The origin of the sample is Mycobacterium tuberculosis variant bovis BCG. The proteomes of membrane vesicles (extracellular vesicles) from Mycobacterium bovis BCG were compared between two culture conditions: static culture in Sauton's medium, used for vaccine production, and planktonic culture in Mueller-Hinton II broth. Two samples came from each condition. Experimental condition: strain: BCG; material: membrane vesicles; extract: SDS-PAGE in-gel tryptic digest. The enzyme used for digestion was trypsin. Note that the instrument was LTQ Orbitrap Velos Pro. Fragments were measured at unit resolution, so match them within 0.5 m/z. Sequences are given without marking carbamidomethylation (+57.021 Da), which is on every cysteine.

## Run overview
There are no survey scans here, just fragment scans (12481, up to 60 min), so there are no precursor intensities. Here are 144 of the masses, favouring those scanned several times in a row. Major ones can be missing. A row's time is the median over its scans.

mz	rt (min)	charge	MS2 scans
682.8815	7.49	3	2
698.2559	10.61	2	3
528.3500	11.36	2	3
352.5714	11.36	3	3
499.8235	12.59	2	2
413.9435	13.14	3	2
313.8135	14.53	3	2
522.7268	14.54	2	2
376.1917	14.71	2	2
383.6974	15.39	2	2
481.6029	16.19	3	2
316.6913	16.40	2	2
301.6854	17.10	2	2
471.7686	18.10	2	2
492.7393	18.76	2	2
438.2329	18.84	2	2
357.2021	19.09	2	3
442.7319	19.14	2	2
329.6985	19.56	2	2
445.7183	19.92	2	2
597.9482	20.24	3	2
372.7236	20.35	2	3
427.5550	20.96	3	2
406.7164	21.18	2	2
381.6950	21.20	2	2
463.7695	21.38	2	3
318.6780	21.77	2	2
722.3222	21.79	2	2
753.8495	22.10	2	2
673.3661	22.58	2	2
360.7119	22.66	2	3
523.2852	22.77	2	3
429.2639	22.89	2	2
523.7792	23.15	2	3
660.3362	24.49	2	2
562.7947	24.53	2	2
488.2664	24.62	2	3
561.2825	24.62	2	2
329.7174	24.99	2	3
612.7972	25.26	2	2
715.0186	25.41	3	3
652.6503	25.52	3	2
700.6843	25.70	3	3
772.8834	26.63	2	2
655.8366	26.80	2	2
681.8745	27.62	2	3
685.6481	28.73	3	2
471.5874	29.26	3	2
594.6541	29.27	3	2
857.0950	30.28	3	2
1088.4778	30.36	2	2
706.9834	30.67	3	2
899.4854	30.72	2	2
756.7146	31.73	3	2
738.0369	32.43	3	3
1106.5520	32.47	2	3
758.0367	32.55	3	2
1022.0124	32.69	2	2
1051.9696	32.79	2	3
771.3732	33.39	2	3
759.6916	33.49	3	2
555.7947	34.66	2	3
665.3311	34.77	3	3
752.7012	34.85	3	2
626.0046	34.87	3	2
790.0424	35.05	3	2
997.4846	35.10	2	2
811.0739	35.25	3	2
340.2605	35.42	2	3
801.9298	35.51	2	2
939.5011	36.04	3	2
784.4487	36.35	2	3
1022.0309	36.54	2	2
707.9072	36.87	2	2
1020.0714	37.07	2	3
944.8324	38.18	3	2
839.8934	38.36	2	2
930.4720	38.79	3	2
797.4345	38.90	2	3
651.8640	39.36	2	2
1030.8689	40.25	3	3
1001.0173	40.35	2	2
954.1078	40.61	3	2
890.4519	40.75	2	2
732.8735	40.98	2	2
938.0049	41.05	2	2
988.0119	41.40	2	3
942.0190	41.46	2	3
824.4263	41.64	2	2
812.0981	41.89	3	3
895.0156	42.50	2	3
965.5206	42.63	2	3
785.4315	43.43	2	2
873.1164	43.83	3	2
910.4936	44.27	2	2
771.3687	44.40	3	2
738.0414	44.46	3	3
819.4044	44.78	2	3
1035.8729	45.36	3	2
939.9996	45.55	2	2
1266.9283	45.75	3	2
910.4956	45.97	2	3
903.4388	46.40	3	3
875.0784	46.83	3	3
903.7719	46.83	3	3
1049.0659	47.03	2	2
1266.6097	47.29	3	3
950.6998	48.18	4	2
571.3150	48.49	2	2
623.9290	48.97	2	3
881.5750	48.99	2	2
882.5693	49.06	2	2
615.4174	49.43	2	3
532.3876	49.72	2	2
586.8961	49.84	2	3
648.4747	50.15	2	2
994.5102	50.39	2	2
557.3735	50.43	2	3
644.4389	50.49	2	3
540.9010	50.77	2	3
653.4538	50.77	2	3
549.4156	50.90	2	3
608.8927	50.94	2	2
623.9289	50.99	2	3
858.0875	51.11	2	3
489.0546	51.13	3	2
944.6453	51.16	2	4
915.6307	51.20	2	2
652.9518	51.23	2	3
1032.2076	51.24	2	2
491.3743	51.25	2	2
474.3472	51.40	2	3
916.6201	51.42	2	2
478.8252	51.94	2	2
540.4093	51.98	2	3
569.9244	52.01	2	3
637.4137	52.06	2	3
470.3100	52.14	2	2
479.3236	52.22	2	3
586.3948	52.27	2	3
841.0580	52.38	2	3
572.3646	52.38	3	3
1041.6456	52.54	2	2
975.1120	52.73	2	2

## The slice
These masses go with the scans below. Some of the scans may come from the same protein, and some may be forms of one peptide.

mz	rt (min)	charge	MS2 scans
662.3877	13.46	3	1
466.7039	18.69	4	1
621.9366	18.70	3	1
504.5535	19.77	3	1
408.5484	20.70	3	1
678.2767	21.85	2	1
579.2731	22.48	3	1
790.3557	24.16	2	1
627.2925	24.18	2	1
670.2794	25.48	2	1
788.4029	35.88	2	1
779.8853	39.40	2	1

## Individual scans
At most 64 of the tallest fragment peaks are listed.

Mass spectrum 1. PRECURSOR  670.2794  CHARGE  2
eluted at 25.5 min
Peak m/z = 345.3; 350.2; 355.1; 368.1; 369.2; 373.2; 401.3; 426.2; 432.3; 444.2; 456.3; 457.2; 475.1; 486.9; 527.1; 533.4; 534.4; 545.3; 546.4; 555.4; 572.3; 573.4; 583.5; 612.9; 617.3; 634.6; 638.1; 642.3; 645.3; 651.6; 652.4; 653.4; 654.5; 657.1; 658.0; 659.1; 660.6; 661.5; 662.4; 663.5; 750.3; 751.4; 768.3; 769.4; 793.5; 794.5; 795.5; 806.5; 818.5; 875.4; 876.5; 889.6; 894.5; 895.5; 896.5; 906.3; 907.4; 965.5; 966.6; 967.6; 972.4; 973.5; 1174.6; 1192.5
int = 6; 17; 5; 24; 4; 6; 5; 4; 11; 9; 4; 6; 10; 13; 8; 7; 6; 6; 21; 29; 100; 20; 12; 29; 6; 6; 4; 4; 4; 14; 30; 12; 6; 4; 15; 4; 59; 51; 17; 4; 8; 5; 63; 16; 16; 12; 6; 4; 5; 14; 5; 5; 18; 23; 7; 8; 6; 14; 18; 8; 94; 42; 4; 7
Likeliest peptide: DDHPGMDPNWR
ID confidence: almost certain
Source protein: Succinate dehydrogenase (sdhA_1, A0A045J128)
Annotated peaks: b3-H2O 350.2; b3 368.1; b3 13C 369.2; y3 475.1; y8++ 486.9; y9-H2O++ 546.4; y9++ 555.4; y4 572.3; y4 13C 573.4; b10++ 583.5; y10++ 612.9; b7-H2O 750.3; b7-H2O 13C 751.4; b7 768.3; b7 13C 769.4; y6 818.5; y7 875.4; y7 13C 876.5; y8 972.4; y8 13C 973.5

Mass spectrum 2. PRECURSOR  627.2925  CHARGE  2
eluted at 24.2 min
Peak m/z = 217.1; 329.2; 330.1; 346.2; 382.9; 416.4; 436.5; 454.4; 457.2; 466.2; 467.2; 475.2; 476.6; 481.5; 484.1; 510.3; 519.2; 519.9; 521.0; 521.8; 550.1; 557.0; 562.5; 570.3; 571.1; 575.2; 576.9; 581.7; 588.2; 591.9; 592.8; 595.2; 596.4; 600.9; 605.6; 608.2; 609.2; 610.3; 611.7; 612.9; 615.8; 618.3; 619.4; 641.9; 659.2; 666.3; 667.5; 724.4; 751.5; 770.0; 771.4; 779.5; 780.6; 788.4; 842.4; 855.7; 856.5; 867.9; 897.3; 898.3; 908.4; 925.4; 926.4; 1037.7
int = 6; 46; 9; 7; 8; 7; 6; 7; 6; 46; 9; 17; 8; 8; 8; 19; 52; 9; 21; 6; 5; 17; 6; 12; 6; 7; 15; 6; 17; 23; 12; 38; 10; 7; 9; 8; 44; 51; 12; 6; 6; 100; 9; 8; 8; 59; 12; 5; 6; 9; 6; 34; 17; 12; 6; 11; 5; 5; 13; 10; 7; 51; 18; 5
Likeliest peptide: TDEELAEHPGR
ID confidence: almost certain
Source protein: Succinate dehydrogenase (sdhA_1, A0A045J128)
Annotated peaks: b2 217.1; y3 329.2; b3 346.2; b4-H2O 457.2; y4 466.2; y4 13C 467.2; b4 475.2; y9++ 519.2; b5-H2O 570.3; y10++ 576.9; b5 588.2; y5 595.2; p-H2O++ 618.3; b6 659.2; y6 666.3; y6 13C 667.5; y7 779.5; y7 13C 780.6; b7 788.4; b8 925.4; b8 13C 926.4

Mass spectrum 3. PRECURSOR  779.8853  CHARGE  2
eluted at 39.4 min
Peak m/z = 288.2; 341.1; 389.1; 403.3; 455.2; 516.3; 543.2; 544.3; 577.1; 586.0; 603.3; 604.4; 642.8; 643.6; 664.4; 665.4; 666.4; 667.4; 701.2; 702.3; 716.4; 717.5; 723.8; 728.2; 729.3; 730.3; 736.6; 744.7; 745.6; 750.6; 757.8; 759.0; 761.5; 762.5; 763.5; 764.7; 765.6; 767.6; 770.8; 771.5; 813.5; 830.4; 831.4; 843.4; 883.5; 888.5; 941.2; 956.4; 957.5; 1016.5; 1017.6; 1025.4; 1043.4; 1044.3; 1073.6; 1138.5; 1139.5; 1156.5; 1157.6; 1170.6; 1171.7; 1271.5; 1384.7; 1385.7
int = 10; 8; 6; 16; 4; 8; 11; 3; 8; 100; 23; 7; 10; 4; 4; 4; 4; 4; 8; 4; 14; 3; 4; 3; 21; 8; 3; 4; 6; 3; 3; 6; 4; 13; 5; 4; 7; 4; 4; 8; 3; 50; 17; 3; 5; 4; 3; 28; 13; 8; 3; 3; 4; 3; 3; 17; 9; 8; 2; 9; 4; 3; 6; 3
Likeliest peptide: (pyro)-QYNPGWNLSIDLR
ID confidence: almost certain
Source protein: Succinate dehydrogenase (sdhA_1, A0A045J128)
Annotated peaks: y2 288.2; b3 389.1; y3 403.3; y4 516.3; b5 543.2; b5 13C 544.3; y10++ 586.0; y5 603.3; y5 13C 604.4; y11++ 642.8; y6 716.4; y6 13C 717.5; b6 729.3; b6 13C 730.3; y7-NH3 813.5; y7 830.4; y7 13C 831.4; b7 843.4; b8 956.4; b8 13C 957.5; y8 1016.5; y8 13C 1017.6; b9-H2O 1025.4; b9 1043.4; b9 13C 1044.3; y9 1073.6; b10-H2O 1138.5; b10 1156.5; b10 13C 1157.6; y10 1170.6; y10 13C 1171.7; b11 1271.5; b12 1384.7; b12 13C 1385.7

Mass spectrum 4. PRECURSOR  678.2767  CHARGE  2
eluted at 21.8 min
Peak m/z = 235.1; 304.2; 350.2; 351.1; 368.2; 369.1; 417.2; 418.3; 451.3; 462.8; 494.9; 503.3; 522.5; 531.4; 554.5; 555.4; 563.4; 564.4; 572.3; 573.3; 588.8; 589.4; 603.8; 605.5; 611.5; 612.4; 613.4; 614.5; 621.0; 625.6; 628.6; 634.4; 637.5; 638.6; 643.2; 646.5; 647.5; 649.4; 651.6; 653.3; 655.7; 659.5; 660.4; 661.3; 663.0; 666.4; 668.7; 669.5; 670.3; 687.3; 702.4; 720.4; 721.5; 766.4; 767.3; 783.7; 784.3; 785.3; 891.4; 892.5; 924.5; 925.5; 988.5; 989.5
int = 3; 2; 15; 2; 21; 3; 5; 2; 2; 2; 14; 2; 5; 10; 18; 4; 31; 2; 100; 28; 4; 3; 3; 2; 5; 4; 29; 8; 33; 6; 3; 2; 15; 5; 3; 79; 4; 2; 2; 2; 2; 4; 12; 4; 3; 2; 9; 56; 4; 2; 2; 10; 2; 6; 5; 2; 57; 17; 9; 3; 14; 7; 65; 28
Against scan 1, the neutral mass is about 15.99 Da heavier. The peaks in common include scan 1's b3 and y4. Moved by the same mass, divided by the ion's charge: that scan's b7 to 784.3, y7 to 891.4, y8 to 988.5, y8++ to 494.9, y9++ to 563.4.
Likeliest peptide: DDHPGM(ox)DPNWR
ID confidence: almost certain
Source protein: Succinate dehydrogenase (sdhA_1, A0A045J128)
Annotated peaks: b3-H2O 350.2; b3-H2O 13C 351.1; b3 368.2; b3 13C 369.1; y8++ 494.9; y9-H2O++ or y4-H2O 554.5; y9++ 563.4; y4 572.3; y4 13C 573.3; y10++ 621.0; p-H2O++ 669.5; b7-H2O 766.4; b7 784.3; b7 13C 785.3; y7 891.4; y7 13C 892.5; y8 988.5; y8 13C 989.5

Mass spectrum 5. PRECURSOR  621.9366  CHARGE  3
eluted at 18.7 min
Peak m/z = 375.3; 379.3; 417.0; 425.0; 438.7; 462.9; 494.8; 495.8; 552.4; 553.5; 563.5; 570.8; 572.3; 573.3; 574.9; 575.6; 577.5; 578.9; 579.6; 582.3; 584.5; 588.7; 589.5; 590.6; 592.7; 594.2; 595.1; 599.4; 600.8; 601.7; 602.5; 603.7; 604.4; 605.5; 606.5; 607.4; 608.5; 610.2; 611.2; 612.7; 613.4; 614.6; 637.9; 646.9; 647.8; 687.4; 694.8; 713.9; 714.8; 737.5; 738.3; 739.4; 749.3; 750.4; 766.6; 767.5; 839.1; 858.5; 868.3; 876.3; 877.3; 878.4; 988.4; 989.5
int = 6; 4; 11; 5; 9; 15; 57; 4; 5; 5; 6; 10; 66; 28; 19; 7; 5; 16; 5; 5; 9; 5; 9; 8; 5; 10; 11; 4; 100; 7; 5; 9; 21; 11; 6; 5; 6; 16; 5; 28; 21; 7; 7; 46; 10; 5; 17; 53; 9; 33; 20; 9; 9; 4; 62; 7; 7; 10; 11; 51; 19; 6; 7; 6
Compared with scan 4, this peptide measures about 508.25 Da heavier. Shared peaks include that scan's y4, y8 and y8++. Moved by the same mass: that scan's b3 to 876.3 (b8 here).
Likeliest peptide: GGHTRDDHPGM(ox)DPNWR
ID confidence: highly likely
Source protein: Succinate dehydrogenase (sdhA_1, A0A045J128)
Annotated peaks: b8++ 438.7; y8++ 494.8; y4 572.3; y4 13C 573.3; b11++ 589.5; b12++ 646.9; y5 687.4; b8 876.3; b8 13C 877.3; y8 988.4

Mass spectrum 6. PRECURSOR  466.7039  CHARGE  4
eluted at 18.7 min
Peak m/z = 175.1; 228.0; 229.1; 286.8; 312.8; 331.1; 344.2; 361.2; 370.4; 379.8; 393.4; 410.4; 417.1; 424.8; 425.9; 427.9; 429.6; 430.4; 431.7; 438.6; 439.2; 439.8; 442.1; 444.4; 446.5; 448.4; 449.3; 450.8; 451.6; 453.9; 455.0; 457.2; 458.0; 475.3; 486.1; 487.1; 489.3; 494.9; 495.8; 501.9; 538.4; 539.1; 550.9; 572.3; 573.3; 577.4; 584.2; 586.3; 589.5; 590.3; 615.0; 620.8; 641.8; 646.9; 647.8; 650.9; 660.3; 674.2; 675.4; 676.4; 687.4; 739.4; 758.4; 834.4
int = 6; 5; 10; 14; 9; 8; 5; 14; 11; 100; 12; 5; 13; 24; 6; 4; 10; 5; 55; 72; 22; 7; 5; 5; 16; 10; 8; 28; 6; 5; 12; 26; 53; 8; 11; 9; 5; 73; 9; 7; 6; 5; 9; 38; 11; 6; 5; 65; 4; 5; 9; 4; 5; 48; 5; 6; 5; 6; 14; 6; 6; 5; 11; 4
The same neutral mass as scan 5, in a different charge state and at about the same time. Recurring here: that scan's b8++, b11++, b12++, y4, y5 and y8++.
Likeliest peptide: GGHTRDDHPGM(ox)DPNWR
ID confidence: almost certain
Source protein: Succinate dehydrogenase (sdhA_1, A0A045J128)
Annotated peaks: y1 175.1; y4++ 286.8; b6++ 312.8; y2 361.2; b11+++ 393.4; b12+++ 431.7; b8++ 438.6; y3-H2O 457.2; y3 475.3; y8++ 494.9; y4 572.3; y4 13C 573.3; b11++ 589.5; y10++ 620.8; b12++ 646.9; y5 687.4; b7 739.4; y6 834.4

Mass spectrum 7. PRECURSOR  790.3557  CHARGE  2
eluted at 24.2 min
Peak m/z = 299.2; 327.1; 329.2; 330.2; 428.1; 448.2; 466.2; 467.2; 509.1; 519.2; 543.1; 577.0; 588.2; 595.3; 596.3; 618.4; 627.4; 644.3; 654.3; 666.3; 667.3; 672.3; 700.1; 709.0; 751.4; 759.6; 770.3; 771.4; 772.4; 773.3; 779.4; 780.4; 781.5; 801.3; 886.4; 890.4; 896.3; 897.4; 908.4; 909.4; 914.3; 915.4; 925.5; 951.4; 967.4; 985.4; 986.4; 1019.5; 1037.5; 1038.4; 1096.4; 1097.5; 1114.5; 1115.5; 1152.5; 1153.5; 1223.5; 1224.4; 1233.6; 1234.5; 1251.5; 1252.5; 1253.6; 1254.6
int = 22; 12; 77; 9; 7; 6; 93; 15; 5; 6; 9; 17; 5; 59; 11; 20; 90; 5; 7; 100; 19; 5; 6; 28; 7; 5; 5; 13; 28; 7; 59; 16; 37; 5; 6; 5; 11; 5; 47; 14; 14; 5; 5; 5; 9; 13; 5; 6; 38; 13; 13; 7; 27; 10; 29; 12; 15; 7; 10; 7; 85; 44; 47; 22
Relative to scan 2, the neutral mass is about 326.13 Da heavier. Shared peaks include that scan's y3, y4, y5, y6, y7, y9++ and y10++. Shifted by that mass: scan 2's b2 to 543.1 (b4 here), b3 to 672.3 (b5 here), b4 to 801.3 (b6 here), b5 to 914.3 (b7 here), b6 to 985.4 (b8 here).
Likeliest peptide: YYTDEELAEHPGR
ID confidence: almost certain
Source protein: Succinate dehydrogenase (sdhA_1, A0A045J128)
Annotated peaks: a2 299.2; b2 327.1; y3 329.2; b3 428.1; y4-H2O 448.2; y4 466.2; y4 13C 467.2; y9++ 519.2; b4 543.1; y10++ 577.0; y5 595.3; y5 13C 596.3; y11-H2O++ 618.4; y11++ 627.4; a5 644.3; b5-H2O 654.3; y6 666.3; y6 13C 667.3; b5 672.3; y12++ 709.0; y7 779.4; y7 13C 780.4; p-H2O++ 781.5; b6 801.3; a7 886.4; y8-H2O 890.4; b7-H2O 896.3; b7-H2O 13C 897.4; y8 908.4; y8 13C 909.4; b7 914.3; b7 13C 915.4; b8-H2O 967.4; b8 985.4; b8 13C 986.4; y9-H2O 1019.5; y9 1037.5; y9 13C 1038.4; b9-H2O 1096.4; b9-H2O 13C 1097.5; b9 1114.5; b9 13C 1115.5; y10 1152.5; y10 13C 1153.5; a10 1223.5; b10-H2O 1233.6; b10 1251.5; b10 13C 1252.5; y11 1253.6; y11 13C 1254.6

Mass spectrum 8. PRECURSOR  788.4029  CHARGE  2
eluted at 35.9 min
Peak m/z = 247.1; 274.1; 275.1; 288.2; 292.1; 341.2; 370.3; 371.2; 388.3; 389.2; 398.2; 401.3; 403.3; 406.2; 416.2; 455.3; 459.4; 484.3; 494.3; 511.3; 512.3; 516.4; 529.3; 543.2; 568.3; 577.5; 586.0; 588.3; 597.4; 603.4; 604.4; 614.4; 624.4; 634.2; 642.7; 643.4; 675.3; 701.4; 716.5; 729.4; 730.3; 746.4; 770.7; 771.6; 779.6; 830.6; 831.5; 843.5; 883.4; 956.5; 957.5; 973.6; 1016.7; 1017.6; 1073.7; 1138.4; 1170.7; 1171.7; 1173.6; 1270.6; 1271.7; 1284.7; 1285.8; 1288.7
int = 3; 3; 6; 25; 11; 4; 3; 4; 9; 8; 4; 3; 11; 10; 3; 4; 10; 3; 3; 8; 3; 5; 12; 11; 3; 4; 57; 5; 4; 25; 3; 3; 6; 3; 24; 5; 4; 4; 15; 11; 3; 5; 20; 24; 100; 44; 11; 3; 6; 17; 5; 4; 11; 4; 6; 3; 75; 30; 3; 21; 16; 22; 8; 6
Relative to scan 3, the neutral mass is about 17.04 Da heavier. Shared peaks include scan 3's y4, y5, y6, y7, y8, y9, y10 and y10++. Shifted by that mass: that scan's b3 to 406.2, b6 to 746.4, b8 to 973.6, b10 to 1173.6, b11 to 1288.7.
Likeliest peptide: QYNPGWNLSIDLR
ID confidence: almost certain
Source protein: Succinate dehydrogenase (sdhA_1, A0A045J128)
Annotated peaks: b2-H2O 274.1; b2-NH3 275.1; y2 288.2; b2 292.1; b3-H2O 388.3; y3 403.3; b3 406.2; y4 516.4; b5-NH3 543.2; y10++ 586.0; y5 603.4; y5 13C 604.4; y6 716.5; b6-NH3 729.4; b6-NH3 13C 730.3; b6 746.4; p-H2O++ 779.6; y7 830.6; y7 13C 831.5; b7-NH3 843.5; b8-NH3 956.5; b8-NH3 13C 957.5; b8 973.6; y8 1016.7; y8 13C 1017.6; y9 1073.7; y10 1170.7; y10 13C 1171.7; b10 1173.6; b11-H2O 1270.6; y11 1284.7; y11 13C 1285.8; b11 1288.7

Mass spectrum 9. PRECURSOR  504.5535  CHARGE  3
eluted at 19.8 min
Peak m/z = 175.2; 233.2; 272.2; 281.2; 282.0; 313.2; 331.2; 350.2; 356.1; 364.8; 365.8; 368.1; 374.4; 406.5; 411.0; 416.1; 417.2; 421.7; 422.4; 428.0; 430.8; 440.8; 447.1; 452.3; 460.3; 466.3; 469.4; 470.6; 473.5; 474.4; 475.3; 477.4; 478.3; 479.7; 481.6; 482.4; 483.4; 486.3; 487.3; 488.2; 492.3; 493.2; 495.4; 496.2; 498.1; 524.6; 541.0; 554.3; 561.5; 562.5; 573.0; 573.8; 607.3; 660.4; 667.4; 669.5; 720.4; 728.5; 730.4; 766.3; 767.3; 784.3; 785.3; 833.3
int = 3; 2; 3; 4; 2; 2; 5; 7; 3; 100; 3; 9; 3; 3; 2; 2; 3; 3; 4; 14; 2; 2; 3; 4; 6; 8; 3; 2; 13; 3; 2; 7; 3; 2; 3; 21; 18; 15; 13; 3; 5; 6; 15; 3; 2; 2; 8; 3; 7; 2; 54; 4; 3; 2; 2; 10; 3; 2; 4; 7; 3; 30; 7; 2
Relative to scan 4, this peptide measures about 156.10 Da heavier. Shared peaks include that scan's b3 and b7. Shifted by that mass, divided by the ion's charge: scan 4's y4 to 728.5 (y5 here), y8++ to 573.0 (y9++ here).
Likeliest peptide: DDHPGM(ox)DPNWRR
ID confidence: almost certain
Source protein: Succinate dehydrogenase (sdhA_1, A0A045J128)
Annotated peaks: y1 175.2; y5++ 364.8; b3 368.1; y10+++ 428.0; y9++ 573.0; b11++ 669.5; y5 728.5; b7 784.3; b7 13C 785.3

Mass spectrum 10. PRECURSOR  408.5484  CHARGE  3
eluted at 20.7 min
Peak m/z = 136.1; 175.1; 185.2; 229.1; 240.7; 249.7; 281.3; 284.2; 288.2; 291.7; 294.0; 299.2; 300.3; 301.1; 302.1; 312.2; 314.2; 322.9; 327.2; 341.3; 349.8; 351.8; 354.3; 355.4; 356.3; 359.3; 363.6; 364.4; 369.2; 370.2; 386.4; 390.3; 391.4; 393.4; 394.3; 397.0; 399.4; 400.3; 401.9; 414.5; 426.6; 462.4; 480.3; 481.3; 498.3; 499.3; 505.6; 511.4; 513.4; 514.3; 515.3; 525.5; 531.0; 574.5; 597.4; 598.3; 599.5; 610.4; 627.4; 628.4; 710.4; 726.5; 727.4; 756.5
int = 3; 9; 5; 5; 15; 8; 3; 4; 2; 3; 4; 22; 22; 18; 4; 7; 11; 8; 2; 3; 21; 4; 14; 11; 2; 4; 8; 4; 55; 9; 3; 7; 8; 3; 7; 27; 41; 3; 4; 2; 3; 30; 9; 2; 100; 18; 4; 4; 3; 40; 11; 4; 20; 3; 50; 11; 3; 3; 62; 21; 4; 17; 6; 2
Likeliest peptide: YHNVLVEGHR
ID confidence: almost certain
Source protein: Succinate dehydrogenase (sdhA_1, A0A045J128)
Annotated peaks: y1 175.1; y5++ 299.2; y2 312.2; b5++ 314.2; y9+++ 354.3; b6++ 363.6; y3 369.2; y3 13C 370.2; y8++ 462.4; y4-H2O 480.3; y4 498.3; y4 13C 499.3; b4 514.3; b4 13C 515.3; y9++ 531.0; y5 597.4; y5 13C 598.3; b5 627.4; b5 13C 628.4; y6 710.4; b6 726.5; b6 13C 727.4

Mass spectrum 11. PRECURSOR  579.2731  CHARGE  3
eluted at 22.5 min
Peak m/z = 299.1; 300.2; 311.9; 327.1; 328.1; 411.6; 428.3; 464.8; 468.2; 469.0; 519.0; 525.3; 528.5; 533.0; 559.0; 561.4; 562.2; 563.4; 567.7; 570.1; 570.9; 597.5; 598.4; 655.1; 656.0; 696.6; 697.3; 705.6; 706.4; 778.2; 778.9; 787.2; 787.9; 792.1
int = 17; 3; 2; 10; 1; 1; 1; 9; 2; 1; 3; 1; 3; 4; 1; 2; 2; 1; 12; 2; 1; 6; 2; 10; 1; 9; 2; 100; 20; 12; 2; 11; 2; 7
Relative to scan 7, this peptide measures about 156.10 Da heavier. Recurring here: scan 7's b2. Moved by the same mass, divided by the ion's charge: scan 7's y9++ to 597.5 (y10++ here), y10++ to 655.1 (y11++ here), y11++ to 705.6 (y12++ here), y12++ to 787.2 (y13++ here).
Likeliest peptide: YYTDEELAEHPGRR
ID confidence: almost certain
Source protein: Succinate dehydrogenase (sdhA_1, A0A045J128)
Annotated peaks: a2 299.1; y5++ 311.9; b2 327.1; y9++ 533.0; y10++ 597.5; y11++ 655.1; y12-H2O++ 696.6; y12++ 705.6; y13-H2O++ or y13-NH3++ 778.2; y13++ 787.2

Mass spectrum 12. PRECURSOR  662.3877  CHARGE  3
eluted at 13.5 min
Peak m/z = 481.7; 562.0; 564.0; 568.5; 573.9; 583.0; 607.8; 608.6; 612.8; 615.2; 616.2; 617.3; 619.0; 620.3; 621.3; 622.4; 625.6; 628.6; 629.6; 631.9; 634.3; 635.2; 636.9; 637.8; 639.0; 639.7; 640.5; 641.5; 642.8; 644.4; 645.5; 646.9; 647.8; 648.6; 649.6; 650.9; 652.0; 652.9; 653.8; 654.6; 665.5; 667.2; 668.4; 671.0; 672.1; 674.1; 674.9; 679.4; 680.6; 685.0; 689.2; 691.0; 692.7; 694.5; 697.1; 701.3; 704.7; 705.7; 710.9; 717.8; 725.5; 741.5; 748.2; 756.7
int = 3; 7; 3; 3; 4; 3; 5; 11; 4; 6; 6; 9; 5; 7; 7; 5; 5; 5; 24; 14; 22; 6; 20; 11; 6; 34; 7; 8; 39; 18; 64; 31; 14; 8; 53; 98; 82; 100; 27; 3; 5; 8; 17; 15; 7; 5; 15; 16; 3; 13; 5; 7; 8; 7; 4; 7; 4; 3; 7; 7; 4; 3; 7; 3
Likeliest peptide: unidentified

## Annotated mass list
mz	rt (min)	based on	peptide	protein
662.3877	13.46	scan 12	not assigned	-
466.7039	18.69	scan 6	GGHTRDDHPGM(ox)DPNWR	Succinate dehydrogenase (A0A045J128)
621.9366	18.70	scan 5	GGHTRDDHPGM(ox)DPNWR	Succinate dehydrogenase (A0A045J128)
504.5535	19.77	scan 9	DDHPGM(ox)DPNWRR	Succinate dehydrogenase (A0A045J128)
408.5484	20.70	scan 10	YHNVLVEGHR	Succinate dehydrogenase (A0A045J128)
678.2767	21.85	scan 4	DDHPGM(ox)DPNWR	Succinate dehydrogenase (A0A045J128)
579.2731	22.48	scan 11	YYTDEELAEHPGRR	Succinate dehydrogenase (A0A045J128)
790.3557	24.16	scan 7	YYTDEELAEHPGR	Succinate dehydrogenase (A0A045J128)
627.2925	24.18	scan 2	TDEELAEHPGR	Succinate dehydrogenase (A0A045J128)
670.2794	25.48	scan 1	DDHPGMDPNWR	Succinate dehydrogenase (A0A045J128)
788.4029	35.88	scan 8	QYNPGWNLSIDLR	Succinate dehydrogenase (A0A045J128)
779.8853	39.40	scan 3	(pyro)-QYNPGWNLSIDLR	Succinate dehydrogenase (A0A045J128)

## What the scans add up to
- Scans 1, 2, 3, 4, 5, 6, 7, 8, 9, 10 and 11: 8 peptides of Succinate dehydrogenase (sdhA_1, A0A045J128). These scans cover residues 522-544, 565-581 and 632-645 of its 646 residues.